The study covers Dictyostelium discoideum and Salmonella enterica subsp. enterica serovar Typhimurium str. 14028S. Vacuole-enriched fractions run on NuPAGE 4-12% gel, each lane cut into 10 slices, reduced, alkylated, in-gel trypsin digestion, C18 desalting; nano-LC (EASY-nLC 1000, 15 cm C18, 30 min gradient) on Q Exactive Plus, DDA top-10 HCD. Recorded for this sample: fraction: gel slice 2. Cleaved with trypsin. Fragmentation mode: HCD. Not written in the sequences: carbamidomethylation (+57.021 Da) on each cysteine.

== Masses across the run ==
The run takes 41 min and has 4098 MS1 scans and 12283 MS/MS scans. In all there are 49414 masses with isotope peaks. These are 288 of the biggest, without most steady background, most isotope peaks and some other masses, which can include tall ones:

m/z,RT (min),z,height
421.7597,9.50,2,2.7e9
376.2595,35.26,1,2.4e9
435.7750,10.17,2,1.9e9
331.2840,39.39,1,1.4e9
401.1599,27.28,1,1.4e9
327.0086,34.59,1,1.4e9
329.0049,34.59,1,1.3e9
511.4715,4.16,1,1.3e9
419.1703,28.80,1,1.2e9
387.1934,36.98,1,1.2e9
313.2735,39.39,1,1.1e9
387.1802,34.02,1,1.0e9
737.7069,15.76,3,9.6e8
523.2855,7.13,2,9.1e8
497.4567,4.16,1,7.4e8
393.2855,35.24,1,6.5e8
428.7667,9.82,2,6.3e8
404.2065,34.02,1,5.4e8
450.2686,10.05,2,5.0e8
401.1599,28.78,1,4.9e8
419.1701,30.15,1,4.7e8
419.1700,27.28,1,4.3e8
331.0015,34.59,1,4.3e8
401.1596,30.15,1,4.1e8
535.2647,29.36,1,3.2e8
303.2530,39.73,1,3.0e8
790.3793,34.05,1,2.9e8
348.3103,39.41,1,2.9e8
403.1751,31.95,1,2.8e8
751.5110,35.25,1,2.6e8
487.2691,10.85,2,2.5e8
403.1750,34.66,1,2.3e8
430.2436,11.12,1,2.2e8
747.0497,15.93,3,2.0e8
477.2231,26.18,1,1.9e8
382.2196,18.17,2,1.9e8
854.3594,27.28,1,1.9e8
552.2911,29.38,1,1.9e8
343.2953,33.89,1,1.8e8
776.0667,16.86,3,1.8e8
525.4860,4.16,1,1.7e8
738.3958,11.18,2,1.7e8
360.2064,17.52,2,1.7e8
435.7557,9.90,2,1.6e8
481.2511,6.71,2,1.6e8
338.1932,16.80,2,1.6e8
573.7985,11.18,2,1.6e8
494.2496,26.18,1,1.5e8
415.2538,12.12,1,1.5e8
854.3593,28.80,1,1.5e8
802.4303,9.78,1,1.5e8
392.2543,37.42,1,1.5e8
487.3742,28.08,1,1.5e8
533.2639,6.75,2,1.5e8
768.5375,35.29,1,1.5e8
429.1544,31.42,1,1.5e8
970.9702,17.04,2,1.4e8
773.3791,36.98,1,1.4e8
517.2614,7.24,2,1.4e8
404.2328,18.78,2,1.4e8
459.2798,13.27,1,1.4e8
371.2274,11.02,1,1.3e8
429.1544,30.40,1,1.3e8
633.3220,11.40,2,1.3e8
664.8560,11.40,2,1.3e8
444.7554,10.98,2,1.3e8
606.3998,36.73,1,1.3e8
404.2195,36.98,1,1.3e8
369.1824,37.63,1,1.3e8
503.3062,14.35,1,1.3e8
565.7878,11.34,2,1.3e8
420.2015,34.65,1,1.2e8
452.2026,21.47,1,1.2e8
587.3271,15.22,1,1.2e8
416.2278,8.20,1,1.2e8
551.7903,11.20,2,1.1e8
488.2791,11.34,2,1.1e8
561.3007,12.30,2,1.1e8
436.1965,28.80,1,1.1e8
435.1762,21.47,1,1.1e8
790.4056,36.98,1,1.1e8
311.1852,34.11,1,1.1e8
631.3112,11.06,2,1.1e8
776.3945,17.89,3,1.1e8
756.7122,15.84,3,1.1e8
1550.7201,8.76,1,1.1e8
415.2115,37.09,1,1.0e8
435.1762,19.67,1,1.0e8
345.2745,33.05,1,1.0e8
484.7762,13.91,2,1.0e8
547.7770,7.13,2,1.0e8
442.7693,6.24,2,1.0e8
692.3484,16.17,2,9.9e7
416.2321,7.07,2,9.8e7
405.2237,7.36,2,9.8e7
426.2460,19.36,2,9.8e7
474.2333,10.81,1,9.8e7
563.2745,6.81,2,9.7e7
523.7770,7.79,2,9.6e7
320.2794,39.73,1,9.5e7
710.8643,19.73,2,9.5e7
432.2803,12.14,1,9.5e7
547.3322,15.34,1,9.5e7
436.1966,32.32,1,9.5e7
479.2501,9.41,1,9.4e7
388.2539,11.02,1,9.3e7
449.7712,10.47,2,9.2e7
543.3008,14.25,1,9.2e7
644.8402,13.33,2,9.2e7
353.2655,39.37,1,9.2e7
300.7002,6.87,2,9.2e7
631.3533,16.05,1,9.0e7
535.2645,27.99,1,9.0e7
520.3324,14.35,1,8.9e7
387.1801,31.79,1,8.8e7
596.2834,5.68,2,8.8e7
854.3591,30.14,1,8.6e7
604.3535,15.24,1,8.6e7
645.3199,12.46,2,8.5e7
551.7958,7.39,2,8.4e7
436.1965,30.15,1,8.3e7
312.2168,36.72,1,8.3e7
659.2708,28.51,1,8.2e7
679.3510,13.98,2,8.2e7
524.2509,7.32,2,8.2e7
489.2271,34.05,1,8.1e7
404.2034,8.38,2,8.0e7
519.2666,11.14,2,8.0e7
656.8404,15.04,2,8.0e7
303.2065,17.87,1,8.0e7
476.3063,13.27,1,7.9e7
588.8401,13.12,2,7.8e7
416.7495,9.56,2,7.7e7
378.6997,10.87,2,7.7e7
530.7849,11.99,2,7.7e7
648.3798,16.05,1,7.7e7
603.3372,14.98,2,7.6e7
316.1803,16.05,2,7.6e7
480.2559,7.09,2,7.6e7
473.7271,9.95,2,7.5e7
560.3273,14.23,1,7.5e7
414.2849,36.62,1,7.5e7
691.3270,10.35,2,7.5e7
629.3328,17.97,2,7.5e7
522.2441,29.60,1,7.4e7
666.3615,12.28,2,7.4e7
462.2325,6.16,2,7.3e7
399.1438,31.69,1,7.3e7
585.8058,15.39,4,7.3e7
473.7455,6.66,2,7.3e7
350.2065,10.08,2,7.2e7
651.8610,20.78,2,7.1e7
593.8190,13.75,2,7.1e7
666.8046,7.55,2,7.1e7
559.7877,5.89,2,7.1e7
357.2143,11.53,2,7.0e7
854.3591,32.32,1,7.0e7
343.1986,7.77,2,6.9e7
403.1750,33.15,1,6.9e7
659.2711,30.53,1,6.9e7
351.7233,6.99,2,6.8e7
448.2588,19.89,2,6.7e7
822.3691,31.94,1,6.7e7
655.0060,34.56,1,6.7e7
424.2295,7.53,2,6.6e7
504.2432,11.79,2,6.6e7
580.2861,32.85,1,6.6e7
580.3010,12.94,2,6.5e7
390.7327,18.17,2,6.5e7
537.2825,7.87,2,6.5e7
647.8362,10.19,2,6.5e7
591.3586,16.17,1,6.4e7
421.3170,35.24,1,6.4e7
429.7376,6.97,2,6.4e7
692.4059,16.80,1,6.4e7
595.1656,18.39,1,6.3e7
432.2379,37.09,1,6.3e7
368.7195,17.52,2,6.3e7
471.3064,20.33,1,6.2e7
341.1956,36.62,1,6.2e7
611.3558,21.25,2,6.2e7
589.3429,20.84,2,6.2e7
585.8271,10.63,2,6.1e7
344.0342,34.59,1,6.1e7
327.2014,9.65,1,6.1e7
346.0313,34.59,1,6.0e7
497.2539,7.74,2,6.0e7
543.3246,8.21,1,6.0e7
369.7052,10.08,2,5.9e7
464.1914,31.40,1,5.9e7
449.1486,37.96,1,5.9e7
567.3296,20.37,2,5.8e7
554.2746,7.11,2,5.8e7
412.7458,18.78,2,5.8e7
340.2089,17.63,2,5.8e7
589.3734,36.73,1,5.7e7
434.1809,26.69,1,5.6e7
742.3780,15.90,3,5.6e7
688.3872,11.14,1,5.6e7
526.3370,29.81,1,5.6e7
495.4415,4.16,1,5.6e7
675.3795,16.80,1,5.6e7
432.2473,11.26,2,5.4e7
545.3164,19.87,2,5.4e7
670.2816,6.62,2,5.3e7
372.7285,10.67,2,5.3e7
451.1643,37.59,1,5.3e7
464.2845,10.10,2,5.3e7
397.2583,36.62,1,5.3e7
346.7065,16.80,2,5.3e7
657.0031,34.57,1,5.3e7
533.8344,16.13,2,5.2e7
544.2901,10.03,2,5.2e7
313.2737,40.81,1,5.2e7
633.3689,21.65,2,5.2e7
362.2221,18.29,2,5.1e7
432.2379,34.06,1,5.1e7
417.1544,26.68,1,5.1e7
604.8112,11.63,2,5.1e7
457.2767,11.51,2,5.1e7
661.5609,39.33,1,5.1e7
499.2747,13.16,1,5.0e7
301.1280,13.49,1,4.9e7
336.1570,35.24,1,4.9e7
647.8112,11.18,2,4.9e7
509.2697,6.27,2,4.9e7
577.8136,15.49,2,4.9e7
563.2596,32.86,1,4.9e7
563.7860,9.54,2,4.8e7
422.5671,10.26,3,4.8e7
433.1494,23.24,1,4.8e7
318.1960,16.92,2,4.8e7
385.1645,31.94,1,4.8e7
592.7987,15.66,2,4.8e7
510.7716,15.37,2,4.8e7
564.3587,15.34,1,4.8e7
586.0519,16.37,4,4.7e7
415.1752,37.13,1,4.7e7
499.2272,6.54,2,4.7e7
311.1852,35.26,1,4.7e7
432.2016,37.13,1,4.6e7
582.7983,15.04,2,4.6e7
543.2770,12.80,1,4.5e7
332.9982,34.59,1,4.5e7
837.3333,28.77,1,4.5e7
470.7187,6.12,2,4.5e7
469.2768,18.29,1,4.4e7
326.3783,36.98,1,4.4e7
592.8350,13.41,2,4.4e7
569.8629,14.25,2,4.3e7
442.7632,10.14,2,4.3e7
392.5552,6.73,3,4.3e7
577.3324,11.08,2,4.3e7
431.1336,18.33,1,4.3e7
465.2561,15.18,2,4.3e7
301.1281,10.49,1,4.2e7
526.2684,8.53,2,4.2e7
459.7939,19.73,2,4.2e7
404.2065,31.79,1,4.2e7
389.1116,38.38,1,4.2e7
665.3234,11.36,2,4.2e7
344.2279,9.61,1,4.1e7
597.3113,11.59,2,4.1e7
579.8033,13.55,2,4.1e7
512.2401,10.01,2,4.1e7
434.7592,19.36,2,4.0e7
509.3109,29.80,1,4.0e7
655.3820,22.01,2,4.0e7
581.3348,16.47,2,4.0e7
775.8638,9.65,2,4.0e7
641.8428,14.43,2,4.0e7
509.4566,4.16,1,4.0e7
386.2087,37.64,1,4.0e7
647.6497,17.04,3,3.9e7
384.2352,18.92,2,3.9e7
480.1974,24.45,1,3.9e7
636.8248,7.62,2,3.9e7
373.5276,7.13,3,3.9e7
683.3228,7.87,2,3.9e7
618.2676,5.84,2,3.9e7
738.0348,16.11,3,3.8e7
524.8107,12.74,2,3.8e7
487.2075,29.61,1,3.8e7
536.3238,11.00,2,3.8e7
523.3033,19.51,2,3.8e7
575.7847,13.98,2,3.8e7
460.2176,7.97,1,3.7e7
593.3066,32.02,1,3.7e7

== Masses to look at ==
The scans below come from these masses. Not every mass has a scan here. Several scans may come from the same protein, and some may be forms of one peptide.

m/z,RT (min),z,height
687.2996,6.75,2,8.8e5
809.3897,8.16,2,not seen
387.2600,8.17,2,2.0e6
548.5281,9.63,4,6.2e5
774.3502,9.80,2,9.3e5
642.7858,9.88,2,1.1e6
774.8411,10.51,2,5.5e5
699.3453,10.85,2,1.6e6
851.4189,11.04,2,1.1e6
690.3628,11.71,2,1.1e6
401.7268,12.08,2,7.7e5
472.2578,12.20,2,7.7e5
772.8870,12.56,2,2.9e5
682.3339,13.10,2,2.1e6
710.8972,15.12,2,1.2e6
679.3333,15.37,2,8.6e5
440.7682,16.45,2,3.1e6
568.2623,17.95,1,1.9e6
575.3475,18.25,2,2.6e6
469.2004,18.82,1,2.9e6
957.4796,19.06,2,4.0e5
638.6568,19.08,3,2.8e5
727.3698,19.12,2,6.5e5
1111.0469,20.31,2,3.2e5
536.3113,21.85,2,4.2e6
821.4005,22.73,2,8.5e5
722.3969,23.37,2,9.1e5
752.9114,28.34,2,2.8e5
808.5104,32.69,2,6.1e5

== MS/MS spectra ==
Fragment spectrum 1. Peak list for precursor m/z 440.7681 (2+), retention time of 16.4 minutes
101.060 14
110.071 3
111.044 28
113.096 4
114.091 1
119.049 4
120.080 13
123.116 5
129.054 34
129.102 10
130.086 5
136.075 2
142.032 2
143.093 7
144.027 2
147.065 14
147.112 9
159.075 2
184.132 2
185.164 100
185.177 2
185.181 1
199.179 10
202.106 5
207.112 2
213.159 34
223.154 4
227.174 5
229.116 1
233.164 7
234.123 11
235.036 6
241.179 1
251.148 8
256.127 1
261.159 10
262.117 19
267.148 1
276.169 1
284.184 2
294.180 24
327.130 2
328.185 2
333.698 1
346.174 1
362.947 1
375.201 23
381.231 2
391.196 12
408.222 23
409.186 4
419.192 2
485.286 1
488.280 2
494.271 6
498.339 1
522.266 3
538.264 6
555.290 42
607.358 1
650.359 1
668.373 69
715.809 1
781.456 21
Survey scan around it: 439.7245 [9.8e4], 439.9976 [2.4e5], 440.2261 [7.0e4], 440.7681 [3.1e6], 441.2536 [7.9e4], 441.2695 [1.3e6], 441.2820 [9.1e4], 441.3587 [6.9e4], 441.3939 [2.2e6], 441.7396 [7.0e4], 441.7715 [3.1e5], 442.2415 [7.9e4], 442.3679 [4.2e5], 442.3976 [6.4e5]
Peptide: VLIFNFK - near certain, 99%
Annotation: imm F = 120.080, y1-H2O = 129.102, y1-NH3 = 130.086, y1 = 147.112, a2 = 185.164, LI-CO internal = 199.179, b2 = 213.159, LI internal = 227.174, IF-CO internal = 233.164, FN-CO internal = 234.123, IF internal = 261.159, FN internal = 262.117, y2-H2O = 276.169, y2 = 294.180, IFN internal = 375.201, y3-NH3 = 391.196, y3 = 408.222, FNF internal = 409.186, IFNF internal = 522.266, y4-NH3 = 538.264, y4 = 555.290, y5 = 668.373, y6 = 781.456

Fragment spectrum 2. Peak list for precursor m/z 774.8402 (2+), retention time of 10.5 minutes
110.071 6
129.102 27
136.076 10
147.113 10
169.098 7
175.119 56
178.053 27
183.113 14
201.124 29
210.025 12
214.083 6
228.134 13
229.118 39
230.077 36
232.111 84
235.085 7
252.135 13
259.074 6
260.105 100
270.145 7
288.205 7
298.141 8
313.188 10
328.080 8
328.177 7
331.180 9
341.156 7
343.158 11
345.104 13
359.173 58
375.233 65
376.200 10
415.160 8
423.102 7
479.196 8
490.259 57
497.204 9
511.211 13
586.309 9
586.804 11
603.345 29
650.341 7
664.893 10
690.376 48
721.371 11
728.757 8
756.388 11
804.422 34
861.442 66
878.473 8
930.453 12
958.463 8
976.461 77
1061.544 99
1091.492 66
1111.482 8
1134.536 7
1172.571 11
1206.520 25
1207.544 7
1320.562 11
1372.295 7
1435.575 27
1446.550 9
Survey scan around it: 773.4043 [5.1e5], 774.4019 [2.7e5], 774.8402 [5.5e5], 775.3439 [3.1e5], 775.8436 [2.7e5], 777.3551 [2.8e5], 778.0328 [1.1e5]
Peptide: IDNDDN(+0.98)GNSIDSIR - near certain, 99%
Annotation: y1 = 175.119, a2 = 201.124, b2 = 229.118, DN internal = 230.077, y2 = 288.205, b3 = 343.158, DND internal = 345.104, y3 = 375.233, y4 = 490.259, y5-NH3 = 586.309, y5 = 603.345, y6 = 690.376, y7 = 804.422, y8 = 861.442, y9-H2O = 958.463, y9 = 976.461, y10 = 1091.492, y11 = 1206.520, y12 = 1320.562, y13 = 1435.575

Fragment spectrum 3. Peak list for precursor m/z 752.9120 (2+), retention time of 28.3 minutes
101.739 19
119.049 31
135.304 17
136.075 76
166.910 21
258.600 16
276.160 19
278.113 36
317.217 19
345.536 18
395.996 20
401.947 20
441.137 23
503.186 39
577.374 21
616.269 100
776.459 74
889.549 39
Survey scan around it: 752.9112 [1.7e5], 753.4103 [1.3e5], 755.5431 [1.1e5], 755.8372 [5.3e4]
Peptide: (-17.03)-QNYNLIQAFLGIK - very likely, 90%
Annotation: imm Y = 136.075, NY internal = 278.113, y3 = 317.217, b4 = 503.186, y5 = 577.374, b5 = 616.269, y7 = 776.459, y8 = 889.549

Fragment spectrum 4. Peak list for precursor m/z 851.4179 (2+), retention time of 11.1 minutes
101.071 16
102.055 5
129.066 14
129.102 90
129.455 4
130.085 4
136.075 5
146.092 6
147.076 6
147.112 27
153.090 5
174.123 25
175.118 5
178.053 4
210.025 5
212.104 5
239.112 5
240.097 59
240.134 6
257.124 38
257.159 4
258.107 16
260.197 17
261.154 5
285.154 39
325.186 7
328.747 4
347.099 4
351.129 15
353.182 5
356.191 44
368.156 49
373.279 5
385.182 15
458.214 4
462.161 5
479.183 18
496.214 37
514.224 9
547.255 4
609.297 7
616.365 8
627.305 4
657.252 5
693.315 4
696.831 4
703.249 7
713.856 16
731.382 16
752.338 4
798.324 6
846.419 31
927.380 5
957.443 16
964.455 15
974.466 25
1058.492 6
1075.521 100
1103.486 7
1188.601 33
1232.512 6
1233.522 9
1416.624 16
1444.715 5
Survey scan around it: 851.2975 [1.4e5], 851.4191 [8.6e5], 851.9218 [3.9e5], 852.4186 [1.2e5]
Peptide: EQQQITQDDNEILK - near certain, 99%
Annotation: imm Q = 101.071, a1 = 102.055, y1-H2O = 129.102, y1-NH3 = 130.085, y1 = 147.112, b2-H2O = 240.097, QQ internal = 257.124, b2 = 258.107, y2 = 260.197, b3-H2O = 368.156, y3 = 373.279, QQQ internal = 385.182, b4-H2O = 496.214, b4 = 514.224, b5-H2O = 609.297, y5 = 616.365, b5 = 627.305, y12-H2O 2+ = 713.856, y6 = 731.382, y7 = 846.419, y8-NH3 = 957.443, y8 = 974.466, y9-NH3 = 1058.492, y9 = 1075.521, y10 = 1188.601, y12 = 1444.715

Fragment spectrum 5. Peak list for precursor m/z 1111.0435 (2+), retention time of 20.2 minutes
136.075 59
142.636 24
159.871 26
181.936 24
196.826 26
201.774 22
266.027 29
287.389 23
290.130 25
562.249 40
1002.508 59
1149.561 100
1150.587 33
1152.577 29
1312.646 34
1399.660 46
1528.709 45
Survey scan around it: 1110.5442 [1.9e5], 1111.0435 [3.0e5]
Peptide: TSYNLLESYFGNENTQLVK picked at isotope +1 - toss-up, 55%
Annotation: imm Y = 136.075, b5-NH3 = 562.249, y9 = 1002.508, y11 = 1312.646, y12 = 1399.660, y13 = 1528.709

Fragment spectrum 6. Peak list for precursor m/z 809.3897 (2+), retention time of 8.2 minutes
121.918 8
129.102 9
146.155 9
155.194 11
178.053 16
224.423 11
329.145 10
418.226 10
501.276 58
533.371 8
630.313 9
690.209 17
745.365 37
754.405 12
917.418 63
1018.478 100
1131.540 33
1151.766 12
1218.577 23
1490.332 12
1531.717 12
Peptide: VDNASLTGETEPQTR - very likely, 90%
Annotation: b3 = 329.145, y4 = 501.276, y5 = 630.313, y8 = 917.418, y9 = 1018.478, y10 = 1131.540, y11 = 1218.577

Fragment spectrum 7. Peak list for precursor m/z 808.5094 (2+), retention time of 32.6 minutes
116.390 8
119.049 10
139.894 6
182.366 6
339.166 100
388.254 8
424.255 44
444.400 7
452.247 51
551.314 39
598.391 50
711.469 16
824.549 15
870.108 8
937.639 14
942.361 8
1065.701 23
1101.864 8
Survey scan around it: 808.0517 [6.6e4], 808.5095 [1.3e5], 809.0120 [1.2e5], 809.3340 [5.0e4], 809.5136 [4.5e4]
Peptide: (-17.03)-QLNLVQILLPILQK - near certain, 99%
Annotation: b3 = 339.166, y3 = 388.254, a4 = 424.255, b4 = 452.247, b5 = 551.314, y5 = 598.391, y6 = 711.469, y7 = 824.549, y8 = 937.639, y9 = 1065.701

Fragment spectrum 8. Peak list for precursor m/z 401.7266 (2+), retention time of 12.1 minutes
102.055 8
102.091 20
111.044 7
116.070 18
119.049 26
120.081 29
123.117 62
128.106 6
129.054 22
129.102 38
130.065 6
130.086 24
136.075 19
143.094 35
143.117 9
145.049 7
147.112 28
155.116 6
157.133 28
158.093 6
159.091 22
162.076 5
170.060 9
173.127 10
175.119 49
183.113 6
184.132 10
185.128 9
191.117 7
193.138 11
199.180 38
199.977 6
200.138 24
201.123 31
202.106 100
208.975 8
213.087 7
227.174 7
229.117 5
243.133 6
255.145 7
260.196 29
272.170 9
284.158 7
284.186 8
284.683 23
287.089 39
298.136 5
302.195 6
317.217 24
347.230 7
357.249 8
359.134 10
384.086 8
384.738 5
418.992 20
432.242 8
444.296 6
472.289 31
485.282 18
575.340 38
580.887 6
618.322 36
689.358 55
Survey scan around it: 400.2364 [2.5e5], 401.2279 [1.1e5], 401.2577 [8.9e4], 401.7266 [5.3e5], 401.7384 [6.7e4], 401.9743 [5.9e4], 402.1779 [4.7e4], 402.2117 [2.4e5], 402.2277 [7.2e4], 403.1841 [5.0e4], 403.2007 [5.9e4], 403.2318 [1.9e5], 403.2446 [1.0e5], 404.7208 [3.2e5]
Peptide: IAWDGLK - near certain, 99%
Annotation: y1-H2O = 129.102, y1-NH3 = 130.086, y1 = 147.112, a2 = 157.133, imm W = 159.091, b2 = 185.128, y2 = 260.196, y3 = 317.217, WDG internal = 359.134, y4 = 432.242, y5 = 618.322, y6 = 689.358

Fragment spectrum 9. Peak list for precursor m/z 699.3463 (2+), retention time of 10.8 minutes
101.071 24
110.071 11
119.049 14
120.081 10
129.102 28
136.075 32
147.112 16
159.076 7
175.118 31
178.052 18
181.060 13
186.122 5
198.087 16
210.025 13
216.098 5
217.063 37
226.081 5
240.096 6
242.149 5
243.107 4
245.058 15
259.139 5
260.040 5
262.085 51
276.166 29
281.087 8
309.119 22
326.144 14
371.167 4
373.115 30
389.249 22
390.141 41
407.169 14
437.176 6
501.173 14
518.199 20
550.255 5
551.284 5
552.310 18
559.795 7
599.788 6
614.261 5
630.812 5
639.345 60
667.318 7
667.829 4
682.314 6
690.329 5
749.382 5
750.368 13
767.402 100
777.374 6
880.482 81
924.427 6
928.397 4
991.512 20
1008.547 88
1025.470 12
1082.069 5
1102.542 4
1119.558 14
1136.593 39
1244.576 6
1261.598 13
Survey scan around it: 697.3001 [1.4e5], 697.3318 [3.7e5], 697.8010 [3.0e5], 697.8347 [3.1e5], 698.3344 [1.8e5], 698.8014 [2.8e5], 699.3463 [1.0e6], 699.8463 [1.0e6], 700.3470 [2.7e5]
Peptide: M(+15.99)NQQIQSYITR - near certain, 99%
Annotation: imm Q = 101.071, imm Y = 136.075, y1 = 175.118, b2-CH4SO = 198.087, QS internal = 216.098, QI internal = 242.149, NQ internal = 243.107, b2-NH3 = 245.058, y2-NH3 = 259.139, b2 = 262.085, y2 = 276.166, b3-CH4SO = 326.144, NQQ internal = 371.167, b3-NH3 = 373.115, y3 = 389.249, b3 = 390.141, b4-NH3 = 501.173, b4 = 518.199, y4 = 552.310, y9-H2O 2+ = 559.795, b5-NH3 = 614.261, y5 = 639.345, prec-H2O 2+ = 690.329, y6-H2O = 749.382, y6-NH3 = 750.368, y6 = 767.402, y7 = 880.482, y8-NH3 = 991.512, y8 = 1008.547, y9-NH3 = 1119.558, y9 = 1136.593

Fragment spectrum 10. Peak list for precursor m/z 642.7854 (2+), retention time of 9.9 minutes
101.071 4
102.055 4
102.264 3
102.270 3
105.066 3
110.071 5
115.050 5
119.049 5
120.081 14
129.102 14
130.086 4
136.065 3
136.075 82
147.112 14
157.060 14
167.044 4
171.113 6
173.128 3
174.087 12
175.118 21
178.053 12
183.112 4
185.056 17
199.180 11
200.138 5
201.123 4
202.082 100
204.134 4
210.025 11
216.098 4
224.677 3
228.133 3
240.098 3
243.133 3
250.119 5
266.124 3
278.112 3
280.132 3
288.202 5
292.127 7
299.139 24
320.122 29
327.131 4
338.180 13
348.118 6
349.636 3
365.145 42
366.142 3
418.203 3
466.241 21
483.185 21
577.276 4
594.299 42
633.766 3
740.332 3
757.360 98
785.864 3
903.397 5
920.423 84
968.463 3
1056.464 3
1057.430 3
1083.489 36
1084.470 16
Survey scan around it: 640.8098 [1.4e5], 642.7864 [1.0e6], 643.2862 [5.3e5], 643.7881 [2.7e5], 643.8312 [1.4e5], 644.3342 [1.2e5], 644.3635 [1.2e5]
Peptide: SNYYYQQYR - near certain, 99%
Annotation: imm Q = 101.071, imm Y = 136.075, a2 = 174.087, y1 = 175.118, b2-NH3 = 185.056, b2 = 202.082, NY-CO internal = 250.119, NY internal = 278.112, YQ internal = 292.127, YY-CO internal = 299.139, YY internal = 327.131, y2 = 338.180, b3-NH3 = 348.118, b3 = 365.145, y3 = 466.241, y4-NH3 = 577.276, y4 = 594.299, y5-NH3 = 740.332, y5 = 757.360, y6-NH3 = 903.397, y6 = 920.423, y7 = 1083.489

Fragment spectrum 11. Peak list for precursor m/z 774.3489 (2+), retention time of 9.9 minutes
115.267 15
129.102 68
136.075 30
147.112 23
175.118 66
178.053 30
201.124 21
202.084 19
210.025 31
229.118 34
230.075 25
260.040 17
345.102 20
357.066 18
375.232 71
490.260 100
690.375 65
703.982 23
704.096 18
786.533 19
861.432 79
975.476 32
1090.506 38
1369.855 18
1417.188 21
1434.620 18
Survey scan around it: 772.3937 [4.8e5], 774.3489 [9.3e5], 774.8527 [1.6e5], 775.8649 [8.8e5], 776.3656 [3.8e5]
Relative to scan 2, this peptide measures about 0.98 Da lighter. Recurring here: that scan's b2, y1, y3, y4, y6 and y8. Shifted by that mass: that scan's y9 to 975.476, y10 to 1090.506, y13 to 1434.620.
Peptide: IDNDDNGNSIDSIR - near certain, 99%
Annotation: y1 = 175.118, a2 = 201.124, b2 = 229.118, DN internal = 230.075, DND internal = 345.102, y3 = 375.232, y4 = 490.260, y6 = 690.375, y8 = 861.432, y9 = 975.476, y10 = 1090.506, y13 = 1434.620

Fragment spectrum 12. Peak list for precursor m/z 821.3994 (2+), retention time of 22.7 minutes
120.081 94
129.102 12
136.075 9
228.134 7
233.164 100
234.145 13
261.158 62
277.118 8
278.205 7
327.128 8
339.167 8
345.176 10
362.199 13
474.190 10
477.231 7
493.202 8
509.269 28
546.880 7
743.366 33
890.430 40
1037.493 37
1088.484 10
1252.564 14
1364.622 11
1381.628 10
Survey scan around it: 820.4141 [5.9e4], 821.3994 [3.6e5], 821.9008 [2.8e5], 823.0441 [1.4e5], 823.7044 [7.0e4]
Peptide: IFESQFFSFFQSK - near certain, 99%
Annotation: imm F = 120.081, y1-H2O = 129.102, a2 = 233.164, y2 = 234.145, b2 = 261.158, FE internal = 277.118, y3-NH3 = 345.176, y3 = 362.199, b4 = 477.231, y4 = 509.269, y6 = 743.366, y7 = 890.430, y8 = 1037.493, y10 = 1252.564, y11-NH3 = 1364.622, y11 = 1381.628

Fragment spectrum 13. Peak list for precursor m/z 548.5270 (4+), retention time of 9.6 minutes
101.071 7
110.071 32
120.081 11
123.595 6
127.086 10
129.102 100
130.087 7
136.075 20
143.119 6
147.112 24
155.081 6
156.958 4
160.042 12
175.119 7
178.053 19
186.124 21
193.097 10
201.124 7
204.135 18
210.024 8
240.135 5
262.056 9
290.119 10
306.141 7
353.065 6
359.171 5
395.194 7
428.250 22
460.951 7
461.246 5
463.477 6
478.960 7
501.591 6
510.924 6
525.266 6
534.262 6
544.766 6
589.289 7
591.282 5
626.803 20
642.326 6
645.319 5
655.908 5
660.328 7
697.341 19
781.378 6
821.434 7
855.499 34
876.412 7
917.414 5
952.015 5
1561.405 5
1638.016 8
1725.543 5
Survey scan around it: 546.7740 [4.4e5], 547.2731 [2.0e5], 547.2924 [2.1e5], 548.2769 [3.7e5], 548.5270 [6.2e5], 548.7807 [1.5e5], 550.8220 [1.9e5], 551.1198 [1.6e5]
Peptide: unassigned

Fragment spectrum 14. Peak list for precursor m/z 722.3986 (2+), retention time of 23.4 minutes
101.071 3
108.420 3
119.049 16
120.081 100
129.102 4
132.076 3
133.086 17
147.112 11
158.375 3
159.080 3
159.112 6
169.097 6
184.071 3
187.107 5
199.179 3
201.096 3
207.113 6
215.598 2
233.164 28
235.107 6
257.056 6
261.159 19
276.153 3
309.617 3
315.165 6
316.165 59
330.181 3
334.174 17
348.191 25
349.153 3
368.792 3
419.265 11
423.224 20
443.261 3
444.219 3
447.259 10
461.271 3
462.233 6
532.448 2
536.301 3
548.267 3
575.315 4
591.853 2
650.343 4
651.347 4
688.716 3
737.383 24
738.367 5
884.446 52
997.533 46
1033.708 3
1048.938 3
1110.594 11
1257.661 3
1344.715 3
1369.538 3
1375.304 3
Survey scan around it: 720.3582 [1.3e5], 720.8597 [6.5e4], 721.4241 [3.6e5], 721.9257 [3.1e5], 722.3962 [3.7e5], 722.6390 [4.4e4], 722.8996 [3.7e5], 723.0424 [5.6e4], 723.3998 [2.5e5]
Peptide: VSFILFSNIFEK - near certain, 99%
Annotation: imm F = 120.081, y1-H2O = 129.102, y1 = 147.112, a2 = 159.112, b2-H2O = 169.097, b2 = 187.107, SF-CO internal = 207.113, FI-CO internal = 233.164, SF internal = 235.107, FI internal = 261.159, y2 = 276.153, SNI internal = 315.165, b3-H2O = 316.165, SFI-H2O internal = 330.181, b3 = 334.174, SFI internal = 348.191, a4 = 419.265, y3 = 423.224, b4 = 447.259, SFIL internal = 461.271, LFSN internal = 462.233, y4 = 536.301, y5 = 650.343, y6 = 737.383, y7 = 884.446, y8 = 997.533, y11 = 1344.715

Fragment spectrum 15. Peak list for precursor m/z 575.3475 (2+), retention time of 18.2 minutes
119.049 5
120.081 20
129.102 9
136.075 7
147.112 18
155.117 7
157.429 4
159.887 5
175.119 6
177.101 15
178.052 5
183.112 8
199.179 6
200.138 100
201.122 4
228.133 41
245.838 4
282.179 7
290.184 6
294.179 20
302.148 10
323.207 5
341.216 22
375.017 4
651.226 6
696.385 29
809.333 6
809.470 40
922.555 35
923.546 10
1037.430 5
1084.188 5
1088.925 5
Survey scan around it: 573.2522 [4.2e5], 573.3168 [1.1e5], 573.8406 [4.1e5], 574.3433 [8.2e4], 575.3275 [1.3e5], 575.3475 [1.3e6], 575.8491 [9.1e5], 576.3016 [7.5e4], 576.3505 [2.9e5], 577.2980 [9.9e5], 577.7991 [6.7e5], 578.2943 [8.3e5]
Peptide: NLLLSTTLFK - near certain, 99%
Annotation: imm F = 120.081, y1-H2O = 129.102, y1 = 147.112, LS-H2O internal = 183.112, a2 = 200.138, LS internal = 201.122, b2 = 228.133, y2 = 294.179, b3-H2O = 323.207, b3 = 341.216, y6 = 696.385, y7 = 809.470, y8 = 922.555

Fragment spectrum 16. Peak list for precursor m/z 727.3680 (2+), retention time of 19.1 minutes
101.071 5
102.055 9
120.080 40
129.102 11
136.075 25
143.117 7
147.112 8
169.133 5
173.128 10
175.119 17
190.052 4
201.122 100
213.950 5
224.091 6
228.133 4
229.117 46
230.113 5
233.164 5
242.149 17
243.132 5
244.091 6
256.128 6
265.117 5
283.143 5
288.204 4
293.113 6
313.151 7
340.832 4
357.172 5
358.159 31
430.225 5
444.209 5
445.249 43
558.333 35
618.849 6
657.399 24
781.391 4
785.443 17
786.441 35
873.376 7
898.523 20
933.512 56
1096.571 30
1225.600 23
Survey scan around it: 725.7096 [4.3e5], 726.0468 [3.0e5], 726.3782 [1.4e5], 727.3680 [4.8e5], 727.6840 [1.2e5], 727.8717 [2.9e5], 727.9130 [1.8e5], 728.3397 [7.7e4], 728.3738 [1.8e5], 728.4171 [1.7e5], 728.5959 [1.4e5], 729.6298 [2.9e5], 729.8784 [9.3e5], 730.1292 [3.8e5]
Peptide: DIEYFEVIGGGVR - near certain, 99%
Annotation: imm E = 102.055, imm F = 120.080, imm Y = 136.075, y1 = 175.119, a2 = 201.122, IGG internal = 228.133, b2 = 229.117, IE internal = 243.132, EY-CO internal = 265.117, EY internal = 293.113, b3 = 358.159, y5 = 445.249, y6 = 558.333, y7 = 657.399, y8 = 786.441, y9 = 933.512, y10 = 1096.571

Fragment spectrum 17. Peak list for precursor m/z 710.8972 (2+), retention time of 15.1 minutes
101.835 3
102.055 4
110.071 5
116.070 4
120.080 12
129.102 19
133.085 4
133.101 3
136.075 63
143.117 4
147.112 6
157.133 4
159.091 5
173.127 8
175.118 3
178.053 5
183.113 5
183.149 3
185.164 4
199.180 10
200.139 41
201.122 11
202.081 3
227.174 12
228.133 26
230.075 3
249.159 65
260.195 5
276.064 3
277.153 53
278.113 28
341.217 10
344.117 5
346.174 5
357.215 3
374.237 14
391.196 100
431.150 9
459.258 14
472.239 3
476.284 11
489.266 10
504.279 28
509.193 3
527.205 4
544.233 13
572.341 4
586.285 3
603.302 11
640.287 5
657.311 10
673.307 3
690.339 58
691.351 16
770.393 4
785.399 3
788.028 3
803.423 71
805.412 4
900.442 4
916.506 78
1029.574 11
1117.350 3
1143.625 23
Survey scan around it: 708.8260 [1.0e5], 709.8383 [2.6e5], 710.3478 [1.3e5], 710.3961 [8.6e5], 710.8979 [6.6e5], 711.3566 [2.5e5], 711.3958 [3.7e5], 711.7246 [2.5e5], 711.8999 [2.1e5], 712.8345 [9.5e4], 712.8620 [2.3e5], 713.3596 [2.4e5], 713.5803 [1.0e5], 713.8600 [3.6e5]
Peptide: IYNIIISNDNIK picked at isotope +1 - near certain, 99%
Annotation: y1-H2O = 129.102, imm Y = 136.075, y1 = 147.112, IS-CO internal = 173.127, IS-H2O internal = 183.113, II-CO internal = 199.180, NI-CO internal = 200.139, IS internal = 201.122, SN internal = 202.081, II internal = 227.174, NI internal = 228.133, ND internal = 230.075, a2 = 249.159, y2 = 260.195, b2 = 277.153, YN internal = 278.113, NII internal = 341.217, NDN internal = 344.117, y3-NH3 = 357.215, y3 = 374.237, b3 = 391.196, SNDN internal = 431.150, y4-NH3 = 472.239, a4 = 476.284, y4 = 489.266, b4 = 504.279, y5-NH3 = 586.285, y5 = 603.302, y6-NH3 = 673.307, y6 = 690.339, y7 = 803.423, y8 = 916.506, y9 = 1029.574, y10 = 1143.625

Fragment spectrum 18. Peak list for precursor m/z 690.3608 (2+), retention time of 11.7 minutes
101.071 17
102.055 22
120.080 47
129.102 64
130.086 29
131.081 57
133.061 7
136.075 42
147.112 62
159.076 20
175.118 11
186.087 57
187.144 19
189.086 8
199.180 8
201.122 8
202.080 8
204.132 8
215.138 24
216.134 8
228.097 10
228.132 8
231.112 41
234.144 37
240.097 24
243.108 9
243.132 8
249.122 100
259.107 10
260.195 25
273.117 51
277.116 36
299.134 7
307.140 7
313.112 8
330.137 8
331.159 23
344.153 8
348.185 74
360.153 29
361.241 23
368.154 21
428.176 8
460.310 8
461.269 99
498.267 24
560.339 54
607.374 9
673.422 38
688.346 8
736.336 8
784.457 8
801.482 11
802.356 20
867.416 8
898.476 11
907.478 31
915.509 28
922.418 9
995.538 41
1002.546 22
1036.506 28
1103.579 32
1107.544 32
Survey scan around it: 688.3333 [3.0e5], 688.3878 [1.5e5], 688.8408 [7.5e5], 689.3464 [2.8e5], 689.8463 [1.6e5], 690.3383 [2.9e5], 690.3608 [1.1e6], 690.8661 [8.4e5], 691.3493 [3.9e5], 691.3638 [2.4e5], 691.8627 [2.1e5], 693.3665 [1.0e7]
Peptide: EFTSNQLVINSK - near certain, 99%
Annotation: imm Q = 101.071, a1 = 102.055, imm F = 120.080, y1-H2O = 129.102, y1-NH3 = 130.086, y1 = 147.112, TS internal = 189.086, SN internal = 202.080, y2-H2O = 216.134, IN internal = 228.132, y2 = 234.144, NQ internal = 243.108, a2 = 249.122, b2-H2O = 259.107, b2 = 277.116, SNQ internal = 330.137, y3-NH3 = 331.159, y3 = 348.185, b3-H2O = 360.153, y4 = 461.269, y5 = 560.339, y6 = 673.422, y7-NH3 = 784.457, y7 = 801.482, y8 = 915.509, y9 = 1002.546

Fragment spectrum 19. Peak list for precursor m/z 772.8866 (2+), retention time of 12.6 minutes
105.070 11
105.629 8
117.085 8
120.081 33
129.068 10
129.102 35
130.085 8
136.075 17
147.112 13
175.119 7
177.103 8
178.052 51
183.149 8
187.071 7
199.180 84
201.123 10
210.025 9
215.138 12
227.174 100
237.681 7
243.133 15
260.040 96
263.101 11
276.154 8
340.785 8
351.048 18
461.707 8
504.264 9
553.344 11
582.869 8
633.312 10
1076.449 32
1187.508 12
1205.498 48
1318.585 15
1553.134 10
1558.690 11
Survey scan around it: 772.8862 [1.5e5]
Peptide: ILIEGEEQELDEK - near certain, 99%
Annotation: y1-H2O = 129.102, y1-NH3 = 130.085, y1 = 147.112, a2 = 199.180, b2 = 227.174, y2 = 276.154, y4 = 504.264, y5 = 633.312, y10-H2O = 1187.508, y11 = 1318.585

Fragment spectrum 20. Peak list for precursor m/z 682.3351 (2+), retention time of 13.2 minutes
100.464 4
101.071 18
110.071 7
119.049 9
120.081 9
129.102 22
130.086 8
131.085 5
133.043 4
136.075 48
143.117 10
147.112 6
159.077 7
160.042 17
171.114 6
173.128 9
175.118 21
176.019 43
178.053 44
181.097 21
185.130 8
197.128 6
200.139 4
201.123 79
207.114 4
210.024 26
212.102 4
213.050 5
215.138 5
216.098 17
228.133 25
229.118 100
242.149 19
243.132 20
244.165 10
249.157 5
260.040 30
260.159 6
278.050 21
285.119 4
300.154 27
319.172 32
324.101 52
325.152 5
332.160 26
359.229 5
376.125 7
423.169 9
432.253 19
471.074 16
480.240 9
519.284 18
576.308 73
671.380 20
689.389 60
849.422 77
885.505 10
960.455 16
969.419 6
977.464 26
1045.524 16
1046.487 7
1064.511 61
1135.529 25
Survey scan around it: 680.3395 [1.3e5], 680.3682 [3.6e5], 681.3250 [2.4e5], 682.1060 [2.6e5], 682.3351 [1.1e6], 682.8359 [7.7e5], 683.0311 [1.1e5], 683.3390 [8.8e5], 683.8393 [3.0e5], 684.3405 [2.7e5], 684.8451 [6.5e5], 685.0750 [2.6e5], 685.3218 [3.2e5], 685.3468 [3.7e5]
Peptide: DLASQCLGSIGSR - near certain, 99%
Annotation: imm Q = 101.071, imm C(cam) = 133.043, LG-CO internal = 143.117, AS internal = 159.077, LG internal = 171.114, y1 = 175.118, a2 = 201.123, SQ internal = 216.098, b2 = 229.118, b3 = 300.154, y3 = 319.172, SQC internal = 376.125, y4 = 432.253, y9-H2O 2+ = 480.240, y5 = 519.284, y6 = 576.308, y7-H2O = 671.380, y7 = 689.389, y8 = 849.422, y9-NH3 = 960.455, y10-H2O = 1046.487, y10 = 1064.511

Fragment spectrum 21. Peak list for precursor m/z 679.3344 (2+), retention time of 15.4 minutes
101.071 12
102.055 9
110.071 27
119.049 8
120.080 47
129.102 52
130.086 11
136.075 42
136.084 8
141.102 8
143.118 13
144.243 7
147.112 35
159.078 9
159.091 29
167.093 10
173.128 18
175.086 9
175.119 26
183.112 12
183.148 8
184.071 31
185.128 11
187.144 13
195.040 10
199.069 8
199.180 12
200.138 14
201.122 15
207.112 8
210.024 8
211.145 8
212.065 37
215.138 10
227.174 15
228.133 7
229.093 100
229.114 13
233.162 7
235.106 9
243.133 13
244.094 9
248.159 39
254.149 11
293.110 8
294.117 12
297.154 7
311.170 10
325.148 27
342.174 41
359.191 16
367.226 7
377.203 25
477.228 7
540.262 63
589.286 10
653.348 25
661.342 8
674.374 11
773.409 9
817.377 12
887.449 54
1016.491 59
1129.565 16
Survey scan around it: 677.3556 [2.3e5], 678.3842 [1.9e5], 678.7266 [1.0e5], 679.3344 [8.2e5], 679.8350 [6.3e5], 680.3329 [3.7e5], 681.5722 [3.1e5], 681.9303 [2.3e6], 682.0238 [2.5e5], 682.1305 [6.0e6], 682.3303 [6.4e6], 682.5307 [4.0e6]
Peptide: NNLESFIYETK - near certain, 99%
Annotation: imm E = 102.055, imm F = 120.080, y1-H2O = 129.102, y1-NH3 = 130.086, imm Y = 136.075, y1 = 147.112, NL-CO internal = 200.138, SF-CO internal = 207.112, b2-NH3 = 212.065, LE-CO internal = 215.138, NL internal = 228.133, b2 = 229.093, SF internal = 235.106, LE internal = 243.133, y2 = 248.159, YE internal = 293.110, b3-NH3 = 325.148, b3 = 342.174, y3-H2O = 359.191, y3 = 377.203, y4 = 540.262, y5 = 653.348, y7 = 887.449, y8 = 1016.491, y9 = 1129.565

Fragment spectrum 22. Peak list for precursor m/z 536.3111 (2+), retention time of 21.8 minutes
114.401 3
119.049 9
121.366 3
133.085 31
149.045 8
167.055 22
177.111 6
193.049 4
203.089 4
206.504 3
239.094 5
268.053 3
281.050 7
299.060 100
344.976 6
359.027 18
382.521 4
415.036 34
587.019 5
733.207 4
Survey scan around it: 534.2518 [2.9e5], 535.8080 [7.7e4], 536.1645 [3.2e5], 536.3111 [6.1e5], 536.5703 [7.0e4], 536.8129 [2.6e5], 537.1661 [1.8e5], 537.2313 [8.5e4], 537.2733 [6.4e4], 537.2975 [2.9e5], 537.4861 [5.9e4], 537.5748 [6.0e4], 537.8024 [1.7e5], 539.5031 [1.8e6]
Peptide: not identified

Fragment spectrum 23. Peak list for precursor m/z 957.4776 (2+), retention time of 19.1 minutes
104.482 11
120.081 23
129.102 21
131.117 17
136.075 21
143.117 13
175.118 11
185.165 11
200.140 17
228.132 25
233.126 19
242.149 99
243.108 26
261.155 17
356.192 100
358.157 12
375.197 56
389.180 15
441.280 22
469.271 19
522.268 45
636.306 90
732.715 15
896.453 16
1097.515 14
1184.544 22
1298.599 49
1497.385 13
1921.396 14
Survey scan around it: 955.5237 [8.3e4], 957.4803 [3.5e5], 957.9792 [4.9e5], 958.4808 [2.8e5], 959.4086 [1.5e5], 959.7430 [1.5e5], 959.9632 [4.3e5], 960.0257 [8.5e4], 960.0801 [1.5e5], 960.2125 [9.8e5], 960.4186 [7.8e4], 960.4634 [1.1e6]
Peptide: IQNLFNSNSFINFNNK - near certain, 99%
Annotation: imm F = 120.081, y1-H2O = 129.102, NL-CO internal = 200.140, NL internal = 228.132, b2 = 242.149, QN internal = 243.108, y2 = 261.155, b3 = 356.192, y3 = 375.197, a4 = 441.280, b4 = 469.271, y4 = 522.268, y5 = 636.306, y7 = 896.453, y9 = 1097.515, y10 = 1184.544, y11 = 1298.599

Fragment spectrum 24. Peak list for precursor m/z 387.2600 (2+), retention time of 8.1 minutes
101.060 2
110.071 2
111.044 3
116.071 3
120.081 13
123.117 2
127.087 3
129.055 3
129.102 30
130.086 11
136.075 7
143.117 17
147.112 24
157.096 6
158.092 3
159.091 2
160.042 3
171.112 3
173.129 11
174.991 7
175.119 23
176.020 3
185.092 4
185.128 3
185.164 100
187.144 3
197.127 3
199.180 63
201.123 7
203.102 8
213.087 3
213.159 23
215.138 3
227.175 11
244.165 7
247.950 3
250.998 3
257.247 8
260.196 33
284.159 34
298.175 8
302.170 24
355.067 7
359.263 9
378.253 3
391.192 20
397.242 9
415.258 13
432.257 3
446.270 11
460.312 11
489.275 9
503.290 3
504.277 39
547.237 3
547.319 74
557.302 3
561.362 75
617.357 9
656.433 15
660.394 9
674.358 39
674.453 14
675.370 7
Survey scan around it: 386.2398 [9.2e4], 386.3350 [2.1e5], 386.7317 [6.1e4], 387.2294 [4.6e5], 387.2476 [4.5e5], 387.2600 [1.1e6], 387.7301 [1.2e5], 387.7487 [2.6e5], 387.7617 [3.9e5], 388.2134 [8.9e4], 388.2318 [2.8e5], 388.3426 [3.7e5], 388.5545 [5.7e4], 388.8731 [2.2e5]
Peptide: VLTTVIK - near certain, 99%
Annotation: y1-H2O = 129.102, y1-NH3 = 130.086, y1 = 147.112, a2 = 185.164, b2 = 213.159, y2 = 260.196, TTV-H2O internal = 284.159, TTV internal = 302.170, y3 = 359.263, prec-H2O 2+ = 378.253, b4-H2O = 397.242, b4 = 415.258, y4 = 460.312, y5 = 561.362, y6-H2O = 656.433, y6 = 674.453

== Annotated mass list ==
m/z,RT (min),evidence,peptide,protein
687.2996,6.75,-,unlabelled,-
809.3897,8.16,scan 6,VDNASLTGETEPQTR,P-type ATPase (Q55FW3)
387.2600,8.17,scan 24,VLTTVIK,rnf160
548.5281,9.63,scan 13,unlabelled,-
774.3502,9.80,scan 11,IDNDDNGNSIDSIR,rnf160
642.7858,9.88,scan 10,SNYYYQQYR,rnf160
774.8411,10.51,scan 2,IDNDDN(+0.98)GNSIDSIR,rnf160
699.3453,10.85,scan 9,M(+15.99)NQQIQSYITR,rnf160
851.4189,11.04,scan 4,EQQQITQDDNEILK,rnf160
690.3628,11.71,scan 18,EFTSNQLVINSK,rnf160
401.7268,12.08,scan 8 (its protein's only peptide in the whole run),IAWDGLK,Major facilitator superfamily (MFS) profile domain-containing protein (Q54IX9) (rests on one peptide)
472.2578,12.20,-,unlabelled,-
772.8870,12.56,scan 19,ILIEGEEQELDEK,P-type ATPase (Q55FW3)
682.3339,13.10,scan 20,DLASQCLGSIGSR,rnf160
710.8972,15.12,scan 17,IYNIIISNDNIK picked at isotope +1,rnf160
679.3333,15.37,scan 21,NNLESFIYETK,bip1-1
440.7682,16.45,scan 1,VLIFNFK,rnf160
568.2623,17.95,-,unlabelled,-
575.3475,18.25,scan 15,NLLLSTTLFK,rnf160
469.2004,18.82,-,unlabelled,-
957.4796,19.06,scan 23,IQNLFNSNSFINFNNK,rnf160
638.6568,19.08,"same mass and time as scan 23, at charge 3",IQNLFNSNSFINFNNK,rnf160
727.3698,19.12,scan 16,DIEYFEVIGGGVR,bip1-1
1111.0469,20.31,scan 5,TSYNLLESYFGNENTQLVK picked at isotope +1 (uncertain),"rnf160, if the peptide is right"
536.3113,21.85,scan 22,unlabelled,-
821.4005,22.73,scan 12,IFESQFFSFFQSK,rnf160
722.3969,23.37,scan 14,VSFILFSNIFEK,rnf160
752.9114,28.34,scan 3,(-17.03)-QNYNLIQAFLGIK,bip1-1
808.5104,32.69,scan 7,(-17.03)-QLNLVQILLPILQK,rnf160

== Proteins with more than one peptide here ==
- Scans 1, 2, 4, 7, 9, 10, 11, 12, 14, 15, 17, 18, 20, 23 and 24: 14 peptides of E3 ubiquitin-protein ligase listerin (rnf160, Q555H8). These scans cover residues 123-135, 270-282, 293-299, 518-533, 745-754, 966-977, 1019-1025, 1173-1200, 1253-1266, 1366-1374, 1384-1395, 1528-1539 and 1685-1695 of its 1864 residues. Scan 5 may belong here too.
- Scans 3, 16 and 21: 3 peptides of Luminal-binding protein 1 (bip1-1, Q556U6). These scans cover residues 87-99, 368-380 and 691-701 of its 926 residues.
- Scans 6 and 19: 2 peptides of P-type ATPase (DDB_G0267924, Q55FW3). These scans cover residues 309-323 and 614-626 of its 1109 residues.